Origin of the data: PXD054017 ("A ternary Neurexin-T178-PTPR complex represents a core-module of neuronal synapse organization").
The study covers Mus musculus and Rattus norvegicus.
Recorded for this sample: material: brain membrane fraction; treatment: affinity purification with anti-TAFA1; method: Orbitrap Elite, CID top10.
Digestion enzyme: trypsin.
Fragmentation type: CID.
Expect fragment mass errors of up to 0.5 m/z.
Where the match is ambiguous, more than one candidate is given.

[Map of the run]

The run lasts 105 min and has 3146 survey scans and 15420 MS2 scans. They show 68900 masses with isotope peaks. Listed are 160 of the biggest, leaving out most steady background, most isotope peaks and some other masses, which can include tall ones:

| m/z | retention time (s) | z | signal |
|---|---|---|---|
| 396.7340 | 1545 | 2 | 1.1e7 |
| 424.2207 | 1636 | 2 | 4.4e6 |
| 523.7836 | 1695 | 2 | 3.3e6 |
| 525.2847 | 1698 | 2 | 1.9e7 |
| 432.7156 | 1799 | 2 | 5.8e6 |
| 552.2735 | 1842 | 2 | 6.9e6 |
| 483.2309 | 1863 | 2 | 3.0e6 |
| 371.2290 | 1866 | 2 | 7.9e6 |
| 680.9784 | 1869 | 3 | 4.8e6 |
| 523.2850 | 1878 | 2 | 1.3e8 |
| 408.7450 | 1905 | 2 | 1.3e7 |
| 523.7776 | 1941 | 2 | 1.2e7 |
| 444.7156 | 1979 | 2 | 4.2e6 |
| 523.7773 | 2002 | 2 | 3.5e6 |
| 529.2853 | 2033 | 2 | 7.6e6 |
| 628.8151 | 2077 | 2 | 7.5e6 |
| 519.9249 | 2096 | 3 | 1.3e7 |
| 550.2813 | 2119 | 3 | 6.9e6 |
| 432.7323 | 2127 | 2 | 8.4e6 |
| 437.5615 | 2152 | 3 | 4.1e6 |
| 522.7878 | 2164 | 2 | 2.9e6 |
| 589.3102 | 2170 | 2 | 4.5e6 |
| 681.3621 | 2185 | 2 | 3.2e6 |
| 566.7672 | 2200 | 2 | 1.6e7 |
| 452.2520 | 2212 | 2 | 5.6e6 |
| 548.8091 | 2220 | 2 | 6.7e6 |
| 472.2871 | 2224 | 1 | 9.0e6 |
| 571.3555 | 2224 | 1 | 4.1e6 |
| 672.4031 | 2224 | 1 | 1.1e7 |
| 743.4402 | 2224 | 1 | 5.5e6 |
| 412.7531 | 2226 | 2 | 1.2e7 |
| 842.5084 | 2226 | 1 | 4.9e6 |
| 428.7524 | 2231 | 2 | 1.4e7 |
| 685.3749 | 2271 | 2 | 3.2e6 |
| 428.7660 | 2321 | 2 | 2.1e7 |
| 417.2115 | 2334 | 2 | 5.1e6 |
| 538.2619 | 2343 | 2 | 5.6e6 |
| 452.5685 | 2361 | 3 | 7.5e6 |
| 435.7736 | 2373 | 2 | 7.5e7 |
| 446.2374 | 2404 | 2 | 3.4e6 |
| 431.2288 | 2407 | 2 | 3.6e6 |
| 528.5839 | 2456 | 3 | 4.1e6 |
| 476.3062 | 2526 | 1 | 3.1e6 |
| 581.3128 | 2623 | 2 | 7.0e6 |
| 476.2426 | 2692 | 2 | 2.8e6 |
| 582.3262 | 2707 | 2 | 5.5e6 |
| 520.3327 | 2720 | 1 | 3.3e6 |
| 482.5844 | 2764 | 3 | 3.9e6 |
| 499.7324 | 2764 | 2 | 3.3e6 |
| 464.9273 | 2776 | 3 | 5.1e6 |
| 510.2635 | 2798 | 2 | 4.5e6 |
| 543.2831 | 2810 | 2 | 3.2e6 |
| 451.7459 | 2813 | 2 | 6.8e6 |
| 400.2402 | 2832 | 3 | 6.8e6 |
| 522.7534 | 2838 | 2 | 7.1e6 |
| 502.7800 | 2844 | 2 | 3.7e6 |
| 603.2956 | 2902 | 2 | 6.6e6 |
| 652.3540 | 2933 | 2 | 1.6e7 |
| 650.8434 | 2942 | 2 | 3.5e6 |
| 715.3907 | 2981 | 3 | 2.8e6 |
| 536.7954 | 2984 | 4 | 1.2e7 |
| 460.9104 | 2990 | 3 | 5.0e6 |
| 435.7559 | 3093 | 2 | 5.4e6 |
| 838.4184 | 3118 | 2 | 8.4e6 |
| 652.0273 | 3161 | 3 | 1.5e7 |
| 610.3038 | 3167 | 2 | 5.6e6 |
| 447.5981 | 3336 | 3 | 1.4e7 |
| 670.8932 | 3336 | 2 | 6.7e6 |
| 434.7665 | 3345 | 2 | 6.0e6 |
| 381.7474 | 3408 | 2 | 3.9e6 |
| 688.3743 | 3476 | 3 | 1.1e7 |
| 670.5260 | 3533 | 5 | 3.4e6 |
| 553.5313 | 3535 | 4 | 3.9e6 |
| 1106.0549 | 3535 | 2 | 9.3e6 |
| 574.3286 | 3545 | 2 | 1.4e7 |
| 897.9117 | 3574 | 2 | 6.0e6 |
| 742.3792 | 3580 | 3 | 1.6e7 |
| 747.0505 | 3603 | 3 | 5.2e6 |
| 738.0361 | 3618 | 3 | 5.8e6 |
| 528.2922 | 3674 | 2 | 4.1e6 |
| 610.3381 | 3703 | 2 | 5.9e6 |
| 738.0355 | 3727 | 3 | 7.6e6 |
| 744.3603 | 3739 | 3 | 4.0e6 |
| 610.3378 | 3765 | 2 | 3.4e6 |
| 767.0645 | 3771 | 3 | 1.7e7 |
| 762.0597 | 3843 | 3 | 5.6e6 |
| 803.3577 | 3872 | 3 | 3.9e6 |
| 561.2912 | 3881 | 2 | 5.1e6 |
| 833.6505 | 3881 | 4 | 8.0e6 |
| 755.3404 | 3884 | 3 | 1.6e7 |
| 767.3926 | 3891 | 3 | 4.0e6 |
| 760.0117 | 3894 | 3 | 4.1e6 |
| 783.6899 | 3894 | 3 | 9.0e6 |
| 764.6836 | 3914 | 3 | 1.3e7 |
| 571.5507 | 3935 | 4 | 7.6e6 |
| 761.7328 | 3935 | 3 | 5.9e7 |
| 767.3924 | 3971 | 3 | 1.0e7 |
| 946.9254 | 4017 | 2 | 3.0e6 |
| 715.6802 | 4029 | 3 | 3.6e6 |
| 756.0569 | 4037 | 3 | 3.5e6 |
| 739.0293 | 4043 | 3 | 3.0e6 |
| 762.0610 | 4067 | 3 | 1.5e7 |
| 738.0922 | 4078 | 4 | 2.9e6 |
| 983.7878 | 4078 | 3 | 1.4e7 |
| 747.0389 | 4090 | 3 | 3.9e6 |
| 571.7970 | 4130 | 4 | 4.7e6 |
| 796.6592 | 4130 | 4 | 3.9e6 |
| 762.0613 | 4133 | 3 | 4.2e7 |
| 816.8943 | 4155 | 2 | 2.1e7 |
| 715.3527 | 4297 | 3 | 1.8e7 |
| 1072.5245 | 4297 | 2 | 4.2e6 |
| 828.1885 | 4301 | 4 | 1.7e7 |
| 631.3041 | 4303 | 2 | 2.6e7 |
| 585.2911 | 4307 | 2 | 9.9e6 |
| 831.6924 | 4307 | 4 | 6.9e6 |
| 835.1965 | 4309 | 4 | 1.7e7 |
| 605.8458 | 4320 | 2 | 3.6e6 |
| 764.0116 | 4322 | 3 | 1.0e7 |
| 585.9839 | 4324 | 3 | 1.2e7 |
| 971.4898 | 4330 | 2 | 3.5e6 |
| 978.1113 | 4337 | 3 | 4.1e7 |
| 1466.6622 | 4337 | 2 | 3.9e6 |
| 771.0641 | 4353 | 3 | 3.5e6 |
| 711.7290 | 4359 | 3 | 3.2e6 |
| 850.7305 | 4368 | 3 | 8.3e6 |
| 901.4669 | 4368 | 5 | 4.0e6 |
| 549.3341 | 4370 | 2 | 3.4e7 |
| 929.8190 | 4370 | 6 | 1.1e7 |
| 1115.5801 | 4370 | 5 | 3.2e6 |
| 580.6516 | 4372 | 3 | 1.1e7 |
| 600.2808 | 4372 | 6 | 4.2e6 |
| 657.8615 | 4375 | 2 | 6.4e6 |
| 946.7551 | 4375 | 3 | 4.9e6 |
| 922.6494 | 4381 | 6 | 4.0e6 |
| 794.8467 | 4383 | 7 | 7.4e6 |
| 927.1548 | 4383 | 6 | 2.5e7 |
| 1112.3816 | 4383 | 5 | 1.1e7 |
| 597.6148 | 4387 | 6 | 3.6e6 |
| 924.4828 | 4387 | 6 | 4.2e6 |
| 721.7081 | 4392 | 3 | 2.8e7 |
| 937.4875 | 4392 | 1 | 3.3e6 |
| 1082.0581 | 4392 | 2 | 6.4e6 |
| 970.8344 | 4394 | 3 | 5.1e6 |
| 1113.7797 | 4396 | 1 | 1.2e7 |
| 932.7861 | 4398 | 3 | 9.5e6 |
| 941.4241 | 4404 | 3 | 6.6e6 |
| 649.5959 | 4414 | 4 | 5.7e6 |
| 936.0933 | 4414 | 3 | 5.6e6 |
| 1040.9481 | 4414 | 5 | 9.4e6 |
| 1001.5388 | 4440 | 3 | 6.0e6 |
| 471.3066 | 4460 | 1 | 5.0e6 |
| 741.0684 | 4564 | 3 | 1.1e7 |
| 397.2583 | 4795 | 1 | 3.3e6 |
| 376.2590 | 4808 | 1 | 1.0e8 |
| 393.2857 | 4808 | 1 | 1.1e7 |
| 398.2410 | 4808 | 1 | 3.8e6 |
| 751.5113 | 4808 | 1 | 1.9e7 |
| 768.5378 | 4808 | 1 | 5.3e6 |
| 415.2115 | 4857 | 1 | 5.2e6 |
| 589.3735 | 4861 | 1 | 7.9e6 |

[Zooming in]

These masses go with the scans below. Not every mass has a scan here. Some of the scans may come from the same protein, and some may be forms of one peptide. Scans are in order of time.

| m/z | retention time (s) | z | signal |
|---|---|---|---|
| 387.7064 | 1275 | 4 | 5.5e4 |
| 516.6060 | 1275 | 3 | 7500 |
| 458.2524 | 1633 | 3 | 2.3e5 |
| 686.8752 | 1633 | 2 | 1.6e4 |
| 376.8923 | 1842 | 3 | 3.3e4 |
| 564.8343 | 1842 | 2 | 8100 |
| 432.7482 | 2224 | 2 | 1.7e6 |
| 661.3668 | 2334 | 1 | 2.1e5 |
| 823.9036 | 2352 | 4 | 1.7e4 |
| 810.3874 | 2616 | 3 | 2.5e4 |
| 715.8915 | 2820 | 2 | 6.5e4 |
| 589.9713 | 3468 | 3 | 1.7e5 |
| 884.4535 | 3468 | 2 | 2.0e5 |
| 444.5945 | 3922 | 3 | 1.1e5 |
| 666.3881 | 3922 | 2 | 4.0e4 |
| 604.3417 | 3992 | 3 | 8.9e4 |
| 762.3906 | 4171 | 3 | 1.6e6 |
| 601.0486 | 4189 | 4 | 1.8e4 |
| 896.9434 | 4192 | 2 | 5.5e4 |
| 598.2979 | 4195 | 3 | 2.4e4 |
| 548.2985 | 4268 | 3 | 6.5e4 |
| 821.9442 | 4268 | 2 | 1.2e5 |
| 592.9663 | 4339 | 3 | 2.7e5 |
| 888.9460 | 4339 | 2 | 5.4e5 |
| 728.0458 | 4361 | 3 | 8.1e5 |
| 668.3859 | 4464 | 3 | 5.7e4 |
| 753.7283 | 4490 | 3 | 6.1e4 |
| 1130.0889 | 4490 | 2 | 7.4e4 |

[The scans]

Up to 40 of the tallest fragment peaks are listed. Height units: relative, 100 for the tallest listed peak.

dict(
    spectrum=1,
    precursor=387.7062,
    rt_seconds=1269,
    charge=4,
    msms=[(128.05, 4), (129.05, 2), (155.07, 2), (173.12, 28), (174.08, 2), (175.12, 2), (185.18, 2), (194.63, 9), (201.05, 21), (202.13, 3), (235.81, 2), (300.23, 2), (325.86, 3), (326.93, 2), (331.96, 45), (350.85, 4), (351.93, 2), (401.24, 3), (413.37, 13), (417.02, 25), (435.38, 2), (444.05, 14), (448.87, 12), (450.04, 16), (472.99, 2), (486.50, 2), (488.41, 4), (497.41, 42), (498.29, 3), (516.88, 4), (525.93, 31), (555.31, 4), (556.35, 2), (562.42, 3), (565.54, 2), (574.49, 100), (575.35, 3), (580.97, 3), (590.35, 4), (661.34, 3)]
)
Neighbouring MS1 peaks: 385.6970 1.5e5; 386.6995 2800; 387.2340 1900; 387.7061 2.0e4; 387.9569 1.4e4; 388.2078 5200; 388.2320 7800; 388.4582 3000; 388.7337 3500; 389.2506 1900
Fragment matches: 173.12 a2; 175.12 y1; 194.63 y3++; 201.05 b2; 300.23 b3; 331.96 y9+++; 401.24 b4; 413.37 y7++; 417.02 y12+++; 444.05 y13-H2O+++; 448.87 y8++; 450.04 y13+++; 497.41 y9++; 525.93 y10++; 555.31 b6; 556.35 b6 isotope; 574.49 y11++; 580.97 b12++
Sequences that fit:
1. TVVTPGPAGQHDGRR: confident

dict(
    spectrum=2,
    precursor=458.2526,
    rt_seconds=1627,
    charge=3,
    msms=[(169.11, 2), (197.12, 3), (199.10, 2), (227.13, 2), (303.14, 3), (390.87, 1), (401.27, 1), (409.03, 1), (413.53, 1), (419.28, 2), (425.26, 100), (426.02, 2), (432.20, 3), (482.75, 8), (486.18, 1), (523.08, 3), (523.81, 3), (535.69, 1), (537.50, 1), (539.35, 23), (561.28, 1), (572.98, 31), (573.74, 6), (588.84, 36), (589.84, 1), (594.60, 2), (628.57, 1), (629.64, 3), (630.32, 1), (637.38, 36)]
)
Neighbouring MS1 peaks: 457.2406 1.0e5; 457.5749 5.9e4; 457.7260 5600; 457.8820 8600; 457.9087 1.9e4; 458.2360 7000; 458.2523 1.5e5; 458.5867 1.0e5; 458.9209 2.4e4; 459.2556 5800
Fragment matches: 169.11 a2; 197.12 b2; 303.14 y2; 425.26 y11+++; 482.75 y8++; 539.35 y9++; 588.84 y10++; 637.38 y11++
Sequences that fit:
1. VPVITSSKEEQR: confident

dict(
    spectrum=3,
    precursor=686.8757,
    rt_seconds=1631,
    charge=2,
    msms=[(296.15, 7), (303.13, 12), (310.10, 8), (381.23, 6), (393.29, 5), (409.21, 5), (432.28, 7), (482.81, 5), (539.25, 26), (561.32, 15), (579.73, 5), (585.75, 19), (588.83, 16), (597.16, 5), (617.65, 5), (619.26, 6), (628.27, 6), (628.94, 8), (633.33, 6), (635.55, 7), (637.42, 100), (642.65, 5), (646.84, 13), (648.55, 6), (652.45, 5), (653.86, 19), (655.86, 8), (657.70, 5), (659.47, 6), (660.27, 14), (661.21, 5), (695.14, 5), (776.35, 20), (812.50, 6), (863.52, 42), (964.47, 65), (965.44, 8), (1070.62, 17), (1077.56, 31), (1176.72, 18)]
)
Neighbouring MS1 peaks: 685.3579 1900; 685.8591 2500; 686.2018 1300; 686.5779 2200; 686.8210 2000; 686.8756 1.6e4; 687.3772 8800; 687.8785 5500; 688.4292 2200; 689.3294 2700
The same neutral mass as scan 2, at another charge and at about the same time. Shared peaks include scan 2's y2, y8++, y9++, y10++ and y11++.
Fragment matches: 296.15 b3; 303.13 y2; 381.23 a4; 409.21 b4; 432.28 y3; 482.81 y8++; 539.25 y9++; 561.32 y4; 588.83 y10++; 637.42 y11++; 776.35 y6; 812.50 b8; 863.52 y7; 964.47 y8; 965.44 y8 isotope; 1070.62 b10; 1077.56 y9; 1176.72 y10
Sequences that fit:
1. VPVITSSKEEQR: confident

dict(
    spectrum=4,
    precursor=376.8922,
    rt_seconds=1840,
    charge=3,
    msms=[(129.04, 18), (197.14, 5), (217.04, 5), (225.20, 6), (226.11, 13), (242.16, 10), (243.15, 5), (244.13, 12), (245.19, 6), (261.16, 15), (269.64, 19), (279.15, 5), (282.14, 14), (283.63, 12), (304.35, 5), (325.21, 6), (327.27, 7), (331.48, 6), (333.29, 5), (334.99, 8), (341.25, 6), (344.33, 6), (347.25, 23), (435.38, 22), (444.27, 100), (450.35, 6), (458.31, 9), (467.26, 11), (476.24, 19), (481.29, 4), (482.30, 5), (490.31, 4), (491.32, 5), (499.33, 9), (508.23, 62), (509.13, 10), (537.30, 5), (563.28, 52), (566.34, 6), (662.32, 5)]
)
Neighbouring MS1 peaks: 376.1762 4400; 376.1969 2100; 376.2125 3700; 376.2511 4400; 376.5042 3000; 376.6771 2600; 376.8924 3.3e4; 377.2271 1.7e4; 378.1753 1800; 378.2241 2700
Fragment matches: 242.16 b2; 282.14 y5++; 283.63 b5++; 327.27 b6++; 347.25 y3; 435.38 b8++ or y8-H2O++; 444.27 y8++; 450.35 b4-NH3; 458.31 y4-H2O; 467.26 b4; 476.24 y4; 490.31 b9-H2O++; 499.33 b9++ or y9-H2O++; 508.23 y9++; 563.28 y5; 566.34 b5; 662.32 y6
Sequences that fit:
1. LKPQVSESKL: confident

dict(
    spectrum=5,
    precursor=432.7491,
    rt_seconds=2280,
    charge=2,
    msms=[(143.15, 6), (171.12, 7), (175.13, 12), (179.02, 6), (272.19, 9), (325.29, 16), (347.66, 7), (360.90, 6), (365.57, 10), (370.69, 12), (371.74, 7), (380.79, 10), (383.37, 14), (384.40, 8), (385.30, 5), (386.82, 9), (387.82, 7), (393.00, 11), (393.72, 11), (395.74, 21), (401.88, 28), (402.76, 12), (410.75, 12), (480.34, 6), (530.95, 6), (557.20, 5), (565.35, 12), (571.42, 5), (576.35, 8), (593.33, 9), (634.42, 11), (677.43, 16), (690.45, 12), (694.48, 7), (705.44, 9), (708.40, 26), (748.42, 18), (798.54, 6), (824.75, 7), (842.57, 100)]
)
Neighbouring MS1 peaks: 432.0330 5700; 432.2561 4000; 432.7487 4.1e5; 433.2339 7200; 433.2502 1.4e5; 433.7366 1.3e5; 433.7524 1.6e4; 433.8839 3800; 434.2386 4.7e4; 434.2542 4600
Fragment matches: 143.15 a2; 171.12 b2; 175.13 y1; 272.19 y2; 347.66 y6++; 480.34 y4-H2O; 565.35 a6; 576.35 b6-NH3; 593.33 b6; 677.43 y6-NH3; 690.45 b7; 694.48 y6
Sequences that fit:
1. AVPVPEPR: tentative

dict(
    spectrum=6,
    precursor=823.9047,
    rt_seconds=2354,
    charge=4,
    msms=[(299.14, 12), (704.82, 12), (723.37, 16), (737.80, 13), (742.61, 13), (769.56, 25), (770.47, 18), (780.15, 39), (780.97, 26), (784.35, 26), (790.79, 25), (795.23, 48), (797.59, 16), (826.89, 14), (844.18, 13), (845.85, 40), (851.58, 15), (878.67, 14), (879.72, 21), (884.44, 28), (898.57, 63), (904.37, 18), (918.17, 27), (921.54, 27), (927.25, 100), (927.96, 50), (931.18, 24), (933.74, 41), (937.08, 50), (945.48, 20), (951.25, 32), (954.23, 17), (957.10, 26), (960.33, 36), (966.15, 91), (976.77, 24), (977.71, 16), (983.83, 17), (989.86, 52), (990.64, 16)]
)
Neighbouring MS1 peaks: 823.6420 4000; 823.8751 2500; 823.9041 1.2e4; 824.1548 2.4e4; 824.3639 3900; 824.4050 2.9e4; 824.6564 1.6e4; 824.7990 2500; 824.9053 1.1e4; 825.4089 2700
Fragment matches: 723.37 b8; 780.15 b9; 898.57 y16++; 918.17 y17-H2O++; 921.54 b21++; 927.25 y17++; 966.15 y29+++; 976.77 y18++; 989.86 y30+++
Sequences that fit:
1. VGGLAS[+79.9663]GTGSATSGGTVGEQSRPGAQEQLATKPR: doubtful
2. VGGLASGTGSATS[+79.9663]GGTVGEQSRPGAQEQLATKPR: doubtful
3. VGGLASGTGS[+79.9663]ATSGGTVGEQSRPGAQEQLATKPR: doubtful
4. VGGLASGTGSAT[+79.9663]SGGTVGEQSRPGAQEQLATKPR: doubtful

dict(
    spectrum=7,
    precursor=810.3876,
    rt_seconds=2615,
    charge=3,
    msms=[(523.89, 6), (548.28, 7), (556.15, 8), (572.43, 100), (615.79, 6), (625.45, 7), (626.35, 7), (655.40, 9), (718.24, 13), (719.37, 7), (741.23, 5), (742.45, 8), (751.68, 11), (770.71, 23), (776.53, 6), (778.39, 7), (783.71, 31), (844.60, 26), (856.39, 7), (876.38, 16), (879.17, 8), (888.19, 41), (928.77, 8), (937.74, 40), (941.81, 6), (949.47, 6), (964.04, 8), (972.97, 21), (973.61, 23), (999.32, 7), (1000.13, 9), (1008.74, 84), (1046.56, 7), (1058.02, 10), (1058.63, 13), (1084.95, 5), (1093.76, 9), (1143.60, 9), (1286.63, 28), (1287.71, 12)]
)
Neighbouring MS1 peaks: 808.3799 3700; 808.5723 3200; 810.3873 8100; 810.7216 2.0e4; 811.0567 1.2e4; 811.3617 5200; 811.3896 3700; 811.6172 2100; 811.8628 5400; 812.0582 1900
Fragment matches: 523.89 y10++; 548.28 y5; 572.43 y11++; 615.79 y12++; 655.40 b8; 742.45 b9; 751.68 y14++; 844.60 y16++; 856.39 b18++; 876.38 b19-NH3++ or b19-H2O++; 879.17 y17-H2O++; 888.19 y17++; 937.74 y18++; 949.47 y9; 964.04 y19-H2O++; 972.97 y19++; 1008.74 y20++; 1046.56 y10; 1058.02 y21++; 1093.76 y22++; 1143.60 y11; 1286.63 b14; 1287.71 b14 isotope
Sequences that fit:
1. DGAAVAAVSADRDSPPC[+57.0215]AGLNATSR: confident

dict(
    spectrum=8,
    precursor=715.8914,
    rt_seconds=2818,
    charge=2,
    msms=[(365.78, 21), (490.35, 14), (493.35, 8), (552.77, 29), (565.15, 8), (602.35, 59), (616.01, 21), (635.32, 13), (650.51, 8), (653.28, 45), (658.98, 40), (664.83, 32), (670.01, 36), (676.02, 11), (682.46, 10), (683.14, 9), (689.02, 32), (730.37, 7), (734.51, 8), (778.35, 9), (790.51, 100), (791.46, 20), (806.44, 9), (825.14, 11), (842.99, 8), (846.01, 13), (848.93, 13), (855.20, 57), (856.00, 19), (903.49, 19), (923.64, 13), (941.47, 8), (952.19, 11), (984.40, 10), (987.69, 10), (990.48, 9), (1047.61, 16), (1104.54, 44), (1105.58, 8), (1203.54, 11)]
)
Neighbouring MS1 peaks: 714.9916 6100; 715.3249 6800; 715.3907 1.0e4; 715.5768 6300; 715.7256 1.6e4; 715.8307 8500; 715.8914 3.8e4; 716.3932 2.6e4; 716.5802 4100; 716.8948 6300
Fragment matches: 490.35 y4; 552.77 y10++; 602.35 y11++; 635.32 y5-H2O; 650.51 y12-H2O++; 653.28 y5; 778.35 b8; 790.51 y6; 791.46 y6 isotope; 903.49 y7; 941.47 b9; 990.48 y8; 1047.61 y9; 1104.54 y10; 1105.58 y10 isotope; 1203.54 y11
Sequences that fit:
1. LNVGGSLHYTTLR: confident

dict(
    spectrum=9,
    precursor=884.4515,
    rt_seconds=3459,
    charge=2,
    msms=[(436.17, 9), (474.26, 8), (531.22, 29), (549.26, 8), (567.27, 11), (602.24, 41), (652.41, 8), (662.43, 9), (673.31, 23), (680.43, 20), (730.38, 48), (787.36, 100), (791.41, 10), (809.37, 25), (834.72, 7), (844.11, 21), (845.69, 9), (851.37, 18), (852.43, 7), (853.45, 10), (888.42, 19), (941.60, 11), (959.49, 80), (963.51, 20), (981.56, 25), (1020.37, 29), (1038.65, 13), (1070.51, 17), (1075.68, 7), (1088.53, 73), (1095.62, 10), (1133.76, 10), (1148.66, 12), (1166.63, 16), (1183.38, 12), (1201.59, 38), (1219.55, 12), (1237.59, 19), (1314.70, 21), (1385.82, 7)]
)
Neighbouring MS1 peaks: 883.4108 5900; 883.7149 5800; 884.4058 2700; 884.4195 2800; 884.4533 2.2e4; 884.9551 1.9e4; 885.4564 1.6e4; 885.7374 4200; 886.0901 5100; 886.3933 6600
Fragment matches: 436.17 b5-H2O; 474.26 y6; 531.22 y7; 549.26 b6-H2O; 567.27 b6; 602.24 y8; 652.41 a7; 662.43 b7-H2O; 673.31 y9; 680.43 b7; 730.38 y10; 787.36 y11; 791.41 b8-H2O; 809.37 b8; 888.42 y12; 959.49 y13; 963.51 b10-H2O; 981.56 b10; 1038.65 b11; 1070.51 y14-H2O; 1088.53 y14; 1095.62 b12; 1148.66 b13-H2O; 1166.63 b13; 1201.59 y15; 1219.55 b14-H2O; 1237.59 b14; 1314.70 y16; 1385.82 y17
Sequences that fit:
1. GPDLALLEATGGAAGGGGAGR: confident

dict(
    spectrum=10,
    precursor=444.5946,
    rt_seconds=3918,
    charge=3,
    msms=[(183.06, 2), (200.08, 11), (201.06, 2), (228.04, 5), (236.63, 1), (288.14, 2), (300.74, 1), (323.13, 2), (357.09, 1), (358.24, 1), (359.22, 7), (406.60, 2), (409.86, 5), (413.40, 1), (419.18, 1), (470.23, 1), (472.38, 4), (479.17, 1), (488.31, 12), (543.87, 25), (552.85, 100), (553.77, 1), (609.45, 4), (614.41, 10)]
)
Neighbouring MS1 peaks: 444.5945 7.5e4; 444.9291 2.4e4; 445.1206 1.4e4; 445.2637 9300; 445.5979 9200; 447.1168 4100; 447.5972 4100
Fragment matches: 200.08 a2; 228.04 b2; 288.14 y2; 359.22 y3; 406.60 y10+++; 472.38 y4; 488.31 y8++; 543.87 y9-H2O++; 552.85 y9++; 609.45 y10++
Sequences that fit:
1. NIELFDKLALR: confident

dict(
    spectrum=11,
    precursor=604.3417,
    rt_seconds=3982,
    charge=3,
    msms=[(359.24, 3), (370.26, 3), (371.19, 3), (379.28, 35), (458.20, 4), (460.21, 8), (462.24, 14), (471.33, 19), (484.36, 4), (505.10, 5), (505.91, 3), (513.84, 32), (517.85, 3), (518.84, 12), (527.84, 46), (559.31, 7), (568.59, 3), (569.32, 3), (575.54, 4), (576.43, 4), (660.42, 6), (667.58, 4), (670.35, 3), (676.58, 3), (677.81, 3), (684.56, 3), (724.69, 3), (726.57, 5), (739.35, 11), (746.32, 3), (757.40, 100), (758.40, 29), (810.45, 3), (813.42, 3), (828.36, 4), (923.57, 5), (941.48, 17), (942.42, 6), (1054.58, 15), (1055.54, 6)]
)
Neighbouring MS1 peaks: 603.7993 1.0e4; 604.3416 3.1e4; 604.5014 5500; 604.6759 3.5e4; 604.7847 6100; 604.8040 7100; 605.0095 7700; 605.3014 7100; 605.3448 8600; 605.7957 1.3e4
Fragment matches: 359.24 y3; 371.19 b3; 379.28 y7++; 458.20 b4; 460.21 y4; 462.24 b8-H2O++; 471.33 b8++; 518.84 b9-H2O++; 527.84 b9++; 559.31 y5; 660.42 y6; 676.58 b12++; 739.35 y7-H2O; 757.40 y7; 758.40 y7 isotope; 828.36 b7; 923.57 b8-H2O; 941.48 b8; 942.42 b8 isotope; 1054.58 b9; 1055.54 b9 isotope
Sequences that fit:
1. EKLSPLC[+57.0215]LIPTVTSPR: confident

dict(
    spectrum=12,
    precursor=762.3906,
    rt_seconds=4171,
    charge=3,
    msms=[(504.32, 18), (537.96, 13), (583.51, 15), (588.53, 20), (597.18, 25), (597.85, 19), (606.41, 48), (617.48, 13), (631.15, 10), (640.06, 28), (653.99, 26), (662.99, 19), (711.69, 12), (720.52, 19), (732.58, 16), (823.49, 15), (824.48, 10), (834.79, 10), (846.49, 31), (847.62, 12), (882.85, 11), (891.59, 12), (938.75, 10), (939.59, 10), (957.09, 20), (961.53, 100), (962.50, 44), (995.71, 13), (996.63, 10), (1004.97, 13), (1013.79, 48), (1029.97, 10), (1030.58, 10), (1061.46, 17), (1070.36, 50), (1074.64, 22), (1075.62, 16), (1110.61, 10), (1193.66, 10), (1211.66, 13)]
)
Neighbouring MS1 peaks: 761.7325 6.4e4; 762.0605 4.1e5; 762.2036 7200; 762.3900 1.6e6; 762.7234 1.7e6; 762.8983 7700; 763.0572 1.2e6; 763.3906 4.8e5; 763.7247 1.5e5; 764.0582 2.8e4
Fragment matches: 504.32 y4; 617.48 y5; 631.15 y11++; 720.52 b13++; 732.58 y6; 834.79 b15++; 846.49 y7; 847.62 y7 isotope; 891.59 b16++; 957.09 b17++; 1013.79 b18++; 1070.36 b19++
Sequences that fit:
1. AKPHENFNSDSLVNDIMLLK: confident

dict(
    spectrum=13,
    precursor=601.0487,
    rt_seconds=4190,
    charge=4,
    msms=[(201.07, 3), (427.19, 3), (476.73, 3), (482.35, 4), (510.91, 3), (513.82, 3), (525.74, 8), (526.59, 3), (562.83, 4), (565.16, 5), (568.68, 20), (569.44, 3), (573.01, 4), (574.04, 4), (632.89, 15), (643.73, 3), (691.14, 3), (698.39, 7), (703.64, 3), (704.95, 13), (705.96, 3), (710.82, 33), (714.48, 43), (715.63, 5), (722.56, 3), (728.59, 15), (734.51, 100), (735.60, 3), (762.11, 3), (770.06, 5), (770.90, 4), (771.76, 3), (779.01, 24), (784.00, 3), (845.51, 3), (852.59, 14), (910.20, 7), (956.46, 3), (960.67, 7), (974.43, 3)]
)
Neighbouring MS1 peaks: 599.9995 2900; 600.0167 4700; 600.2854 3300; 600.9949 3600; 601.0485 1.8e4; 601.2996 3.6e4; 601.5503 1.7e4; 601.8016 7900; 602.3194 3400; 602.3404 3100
Fragment matches: 201.07 b2; 482.35 b5; 525.74 y8++; 568.68 y13+++; 632.89 y10++; 698.39 b7; 704.95 y17-H2O+++; 710.82 y17+++; 714.48 y11++; 728.59 y18-H2O+++; 734.51 y18+++; 779.01 y12++; 845.51 b8; 852.59 y13++; 910.20 y14++; 956.46 b9-H2O; 960.67 y15++; 974.43 b9
Sequences that fit:
1. SIAPITDFEYSQEFFDHVKK: confident

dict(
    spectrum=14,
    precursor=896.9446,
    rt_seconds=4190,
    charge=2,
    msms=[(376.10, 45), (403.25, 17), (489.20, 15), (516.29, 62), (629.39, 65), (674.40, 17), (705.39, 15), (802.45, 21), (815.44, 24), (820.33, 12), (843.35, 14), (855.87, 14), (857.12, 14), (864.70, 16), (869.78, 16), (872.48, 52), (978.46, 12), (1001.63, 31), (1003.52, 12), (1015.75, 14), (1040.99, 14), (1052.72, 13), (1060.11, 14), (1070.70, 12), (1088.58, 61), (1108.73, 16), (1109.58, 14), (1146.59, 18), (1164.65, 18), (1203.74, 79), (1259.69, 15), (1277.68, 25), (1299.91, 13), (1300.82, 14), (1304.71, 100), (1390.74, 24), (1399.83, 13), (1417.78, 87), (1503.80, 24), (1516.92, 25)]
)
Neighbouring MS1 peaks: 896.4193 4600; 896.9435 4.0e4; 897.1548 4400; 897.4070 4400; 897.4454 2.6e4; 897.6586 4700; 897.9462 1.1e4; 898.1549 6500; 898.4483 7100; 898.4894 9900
Fragment matches: 376.10 b3; 403.25 y3; 489.20 b4; 516.29 y4; 629.39 y5; 705.39 b6; 815.44 y6; 872.48 y7; 978.46 b9; 1001.63 y8; 1070.70 y9-H2O; 1088.58 y9; 1146.59 b10-H2O; 1164.65 b10; 1203.74 y10; 1259.69 b11-H2O; 1277.68 b11; 1304.71 y11; 1390.74 b12; 1399.83 y12-H2O; 1417.78 y12; 1503.80 b13; 1516.92 y13
Sequences that fit:
1. M[+15.9949]EVLTDSEGWILIDR: confident

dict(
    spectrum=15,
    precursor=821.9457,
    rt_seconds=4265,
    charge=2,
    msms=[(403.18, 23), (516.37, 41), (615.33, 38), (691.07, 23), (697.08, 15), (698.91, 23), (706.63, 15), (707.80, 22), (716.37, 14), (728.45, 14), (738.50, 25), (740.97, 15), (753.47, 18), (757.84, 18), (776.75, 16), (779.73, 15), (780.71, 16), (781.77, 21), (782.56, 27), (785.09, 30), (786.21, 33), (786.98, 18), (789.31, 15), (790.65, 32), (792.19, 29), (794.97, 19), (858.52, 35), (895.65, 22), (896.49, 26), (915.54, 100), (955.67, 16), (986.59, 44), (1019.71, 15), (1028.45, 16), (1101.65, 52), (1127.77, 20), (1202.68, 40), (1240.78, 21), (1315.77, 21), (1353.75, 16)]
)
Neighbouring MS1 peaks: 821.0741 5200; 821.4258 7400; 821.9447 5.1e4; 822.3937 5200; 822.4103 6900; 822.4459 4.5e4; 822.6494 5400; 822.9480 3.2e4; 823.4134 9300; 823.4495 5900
Fragment matches: 403.18 y3; 516.37 y4; 615.33 y5; 698.91 y13-H2O++; 728.45 b7; 858.52 y7; 915.54 y8; 986.59 y9; 1028.45 b10; 1101.65 y10; 1202.68 y11; 1240.78 b12; 1315.77 y12; 1353.75 b13
Sequences that fit:
1. VEVLTDAGGWVLIDR: confident

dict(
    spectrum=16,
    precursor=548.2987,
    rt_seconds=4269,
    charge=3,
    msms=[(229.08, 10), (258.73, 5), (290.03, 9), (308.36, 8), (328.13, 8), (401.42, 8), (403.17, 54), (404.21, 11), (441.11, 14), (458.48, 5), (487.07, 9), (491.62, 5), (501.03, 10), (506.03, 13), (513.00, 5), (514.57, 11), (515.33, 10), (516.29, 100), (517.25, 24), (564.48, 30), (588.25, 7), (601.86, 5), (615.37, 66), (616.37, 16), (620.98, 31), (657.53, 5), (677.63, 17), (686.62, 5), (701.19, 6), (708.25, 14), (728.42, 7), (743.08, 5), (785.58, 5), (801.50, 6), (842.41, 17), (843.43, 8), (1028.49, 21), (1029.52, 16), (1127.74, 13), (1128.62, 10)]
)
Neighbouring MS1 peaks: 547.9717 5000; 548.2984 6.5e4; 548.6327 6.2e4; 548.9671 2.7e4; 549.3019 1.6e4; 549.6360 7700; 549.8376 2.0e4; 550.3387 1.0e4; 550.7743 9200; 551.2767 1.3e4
Same neutral mass as scan 15, at another charge and at about the same time. Recurring here: scan 15's b7, b10, y3, y4 and y5.
Fragment matches: 229.08 b2; 258.73 y4++; 290.03 y2; 308.36 y5++; 328.13 b3; 401.42 y6++; 403.17 y3; 404.21 y3 isotope; 441.11 b4; 458.48 y8++; 514.57 b10++; 516.29 y4; 517.25 y4 isotope; 564.48 b11++; 601.86 y11++; 615.37 y5; 616.37 y5 isotope; 620.98 b12++; 677.63 b13++; 708.25 y13++; 728.42 b7; 801.50 y6; 842.41 b9; 843.43 b9 isotope; 1028.49 b10; 1029.52 b10 isotope
Sequences that fit:
1. VEVLTDAGGWVLIDR: confident

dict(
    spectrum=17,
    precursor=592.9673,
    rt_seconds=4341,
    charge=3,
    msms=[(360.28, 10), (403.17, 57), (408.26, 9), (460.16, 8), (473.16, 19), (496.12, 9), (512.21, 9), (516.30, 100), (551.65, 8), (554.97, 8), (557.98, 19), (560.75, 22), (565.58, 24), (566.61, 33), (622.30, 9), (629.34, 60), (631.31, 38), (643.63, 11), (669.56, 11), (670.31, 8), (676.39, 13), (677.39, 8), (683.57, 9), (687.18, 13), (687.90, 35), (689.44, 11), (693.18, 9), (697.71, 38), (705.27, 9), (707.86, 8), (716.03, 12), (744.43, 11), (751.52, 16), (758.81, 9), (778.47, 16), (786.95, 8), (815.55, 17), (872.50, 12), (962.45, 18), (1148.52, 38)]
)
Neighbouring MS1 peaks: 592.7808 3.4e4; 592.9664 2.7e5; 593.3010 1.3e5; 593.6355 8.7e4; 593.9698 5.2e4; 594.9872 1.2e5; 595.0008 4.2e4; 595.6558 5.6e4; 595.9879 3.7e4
Compared with scan 14, this peptide measures about 15.99 Da lighter. Recurring here: scan 14's y3, y4, y5, y6 and y7. Moved by the same mass: scan 14's b3 to 360.28, b4 to 473.16, b6 to 689.44, b9 to 962.45, b10 to 1148.52.
Fragment matches: 360.28 b3; 403.17 y3; 408.26 y6++; 473.16 b4; 516.30 y4; 622.30 b11-H2O++; 629.34 y5; 631.31 b11++; 687.90 b12++; 689.44 b6; 744.43 b13++; 758.81 y13++; 815.55 y6; 872.50 y7; 962.45 b9; 1148.52 b10
Sequences that fit:
1. MEVLTDSEGWILIDR: confident

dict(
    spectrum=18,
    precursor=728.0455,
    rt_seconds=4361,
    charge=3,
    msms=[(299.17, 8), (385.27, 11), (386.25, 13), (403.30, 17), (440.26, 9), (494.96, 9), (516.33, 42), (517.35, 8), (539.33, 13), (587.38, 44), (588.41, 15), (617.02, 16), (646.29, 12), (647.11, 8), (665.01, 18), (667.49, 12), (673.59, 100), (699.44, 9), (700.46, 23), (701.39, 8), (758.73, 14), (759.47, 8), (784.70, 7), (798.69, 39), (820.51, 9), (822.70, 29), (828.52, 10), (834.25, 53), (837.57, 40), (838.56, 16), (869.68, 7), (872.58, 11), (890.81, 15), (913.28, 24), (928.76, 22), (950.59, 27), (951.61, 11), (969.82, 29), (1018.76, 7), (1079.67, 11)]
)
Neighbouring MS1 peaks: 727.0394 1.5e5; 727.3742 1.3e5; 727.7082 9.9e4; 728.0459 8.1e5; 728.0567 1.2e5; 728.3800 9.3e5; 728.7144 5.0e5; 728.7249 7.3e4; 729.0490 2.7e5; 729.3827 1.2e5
Fragment matches: 299.17 a2; 385.27 y3-H2O; 386.25 y3-NH3; 403.30 y3; 440.26 b3; 494.96 y8++; 516.33 y4; 517.35 y4 isotope; 539.33 b4; 587.38 y5; 588.41 y5 isotope; 617.02 y10++; 667.49 b5; 673.59 y11++; 700.46 y6; 701.39 y6 isotope; 758.73 y13++; 798.69 b13++; 820.51 b7-NH3; 822.70 y14++; 828.52 y7; 834.25 b14++; 837.57 b7; 838.56 b7 isotope; 890.81 b15++; 928.76 y16++; 950.59 b8; 951.61 b8 isotope; 1018.76 b17++; 1079.67 b9
Sequences that fit:
1. YYLVQGLIEDC[+57.0215]QLALQQK: confident

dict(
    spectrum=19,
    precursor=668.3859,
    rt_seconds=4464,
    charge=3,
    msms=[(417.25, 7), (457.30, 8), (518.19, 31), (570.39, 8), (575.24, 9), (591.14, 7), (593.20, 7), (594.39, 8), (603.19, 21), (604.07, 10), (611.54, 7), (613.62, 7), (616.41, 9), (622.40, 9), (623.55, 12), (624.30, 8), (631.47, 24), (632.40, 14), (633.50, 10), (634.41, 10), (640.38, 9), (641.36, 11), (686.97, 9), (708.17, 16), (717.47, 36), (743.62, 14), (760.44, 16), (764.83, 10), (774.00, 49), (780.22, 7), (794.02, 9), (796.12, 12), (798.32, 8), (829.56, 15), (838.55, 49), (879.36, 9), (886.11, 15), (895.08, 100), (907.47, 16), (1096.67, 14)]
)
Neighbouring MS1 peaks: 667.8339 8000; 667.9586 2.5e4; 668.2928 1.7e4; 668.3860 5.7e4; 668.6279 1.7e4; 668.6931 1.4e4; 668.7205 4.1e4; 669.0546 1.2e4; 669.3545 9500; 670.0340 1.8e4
Fragment matches: 417.25 y3; 457.30 b4; 518.19 y4; 570.39 b5; 575.24 y9++; 594.39 y10-H2O++; 613.62 b11-H2O++; 622.40 b11++; 631.47 y5; 686.97 b12++; 717.47 y12++; 743.62 b13++; 760.44 y6; 774.00 y13++; 794.02 b14++; 798.32 b7; 829.56 y14-H2O++; 838.55 y14++; 886.11 y15-H2O++; 895.08 y15++; 907.47 y7; 1096.67 b10
Sequences that fit:
1. TLLEILDGKIFELTELR: confident

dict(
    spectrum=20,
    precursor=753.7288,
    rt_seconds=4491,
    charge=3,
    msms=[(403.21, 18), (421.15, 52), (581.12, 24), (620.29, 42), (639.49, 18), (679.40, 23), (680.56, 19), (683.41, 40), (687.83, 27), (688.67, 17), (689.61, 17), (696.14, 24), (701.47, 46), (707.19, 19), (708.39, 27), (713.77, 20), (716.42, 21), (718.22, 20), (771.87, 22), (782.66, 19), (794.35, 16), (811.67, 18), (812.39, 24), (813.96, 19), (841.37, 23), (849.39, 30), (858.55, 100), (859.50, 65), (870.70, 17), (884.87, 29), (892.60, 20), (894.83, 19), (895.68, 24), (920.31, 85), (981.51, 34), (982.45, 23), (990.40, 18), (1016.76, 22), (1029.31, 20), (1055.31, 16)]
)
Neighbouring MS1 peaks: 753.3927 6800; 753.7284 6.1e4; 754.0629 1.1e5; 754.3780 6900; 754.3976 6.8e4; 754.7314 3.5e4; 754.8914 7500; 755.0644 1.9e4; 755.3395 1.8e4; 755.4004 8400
Fragment matches: 403.21 y4-H2O; 421.15 y4; 620.29 y7; 707.19 y8; 794.35 y9; 811.67 b15-H2O++; 858.55 b8; 859.50 b8 isotope; 884.87 b17++; 920.31 b18++
Sequences that fit:
1. GIFVQSLIPFYVTSSGAAPASF: fairly confident

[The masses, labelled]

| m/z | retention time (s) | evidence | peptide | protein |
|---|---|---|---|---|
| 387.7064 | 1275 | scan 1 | TVVTPGPAGQHDGRR | Gjc2 |
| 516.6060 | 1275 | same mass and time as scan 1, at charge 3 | TVVTPGPAGQHDGRR | Gjc2 |
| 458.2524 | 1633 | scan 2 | VPVITSSKEEQR | Kctd10 |
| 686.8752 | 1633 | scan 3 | VPVITSSKEEQR | Kctd10 |
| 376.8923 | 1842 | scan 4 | LKPQVSESKL | Acot8 |
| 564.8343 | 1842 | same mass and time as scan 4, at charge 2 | LKPQVSESKL | Acot8 |
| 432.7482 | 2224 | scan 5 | AVPVPEPR (only a guess) | - |
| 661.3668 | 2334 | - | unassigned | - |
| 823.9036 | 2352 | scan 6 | VGGLAS[+79.9663]GTGSATSGGTVGEQSRPGAQEQLATKPR (only a guess) | Gjc2, if the peptide is right |
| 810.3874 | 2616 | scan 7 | DGAAVAAVSADRDSPPC[+57.0215]AGLNATSR | Gjc2 |
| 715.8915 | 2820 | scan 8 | LNVGGSLHYTTLR | Kctd13 |
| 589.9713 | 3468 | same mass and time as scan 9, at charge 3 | GPDLALLEATGGAAGGGGAGR | Kctd13 |
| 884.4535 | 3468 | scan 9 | GPDLALLEATGGAAGGGGAGR | Kctd13 |
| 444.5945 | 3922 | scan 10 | NIELFDKLALR | Kctd13 |
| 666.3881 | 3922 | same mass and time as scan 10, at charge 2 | NIELFDKLALR | Kctd13 |
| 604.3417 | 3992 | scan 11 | EKLSPLC[+57.0215]LIPTVTSPR | Kctd13 |
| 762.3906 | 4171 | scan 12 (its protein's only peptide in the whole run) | AKPHENFNSDSLVNDIMLLK | Mcpt9 (rests on one peptide) |
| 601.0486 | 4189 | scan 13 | SIAPITDFEYSQEFFDHVKK | Gnal |
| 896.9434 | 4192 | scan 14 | M[+15.9949]EVLTDSEGWILIDR | Kctd10 |
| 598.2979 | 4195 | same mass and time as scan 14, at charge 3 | M[+15.9949]EVLTDSEGWILIDR | Kctd10 |
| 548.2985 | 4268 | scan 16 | VEVLTDAGGWVLIDR | Kctd13 |
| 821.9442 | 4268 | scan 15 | VEVLTDAGGWVLIDR | Kctd13 |
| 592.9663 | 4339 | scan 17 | MEVLTDSEGWILIDR | Kctd10 |
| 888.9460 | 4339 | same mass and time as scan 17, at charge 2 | MEVLTDSEGWILIDR | Kctd10 |
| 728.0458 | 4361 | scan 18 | YYLVQGLIEDC[+57.0215]QLALQQK | Kctd13 |
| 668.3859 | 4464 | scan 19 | TLLEILDGKIFELTELR | Homer1 |
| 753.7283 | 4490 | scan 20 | GIFVQSLIPFYVTSSGAAPASF | Hsdl1 |
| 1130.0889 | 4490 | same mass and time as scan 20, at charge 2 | GIFVQSLIPFYVTSSGAAPASF | Hsdl1 |

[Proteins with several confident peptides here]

- Scans 1 and 7: 2 peptides of Gap junction gamma-2 protein (Gjc2, Q8BQU6). These scans cover residues 187-201 and 359-383 of its 440 residues. Scan 6 may belong here too.
- Scans 2, 3, 14 and 17: 2 peptides of BTB/POZ domain-containing adapter for CUL3-mediated RhoA degradation protein 3 (Kctd10, Q922M3). These scans cover residues 65-79 and 140-151 of its 315 residues.
- Scans 8, 9, 10, 11, 15, 16 and 18: 6 peptides of BTB/POZ domain-containing adapter for CUL3-mediated RhoA degradation protein 1 (Kctd13, Q8BGV7). These scans cover residues 45-57, 74-88, 123-140, 142-157, 195-205 and 274-294 of its 329 residues.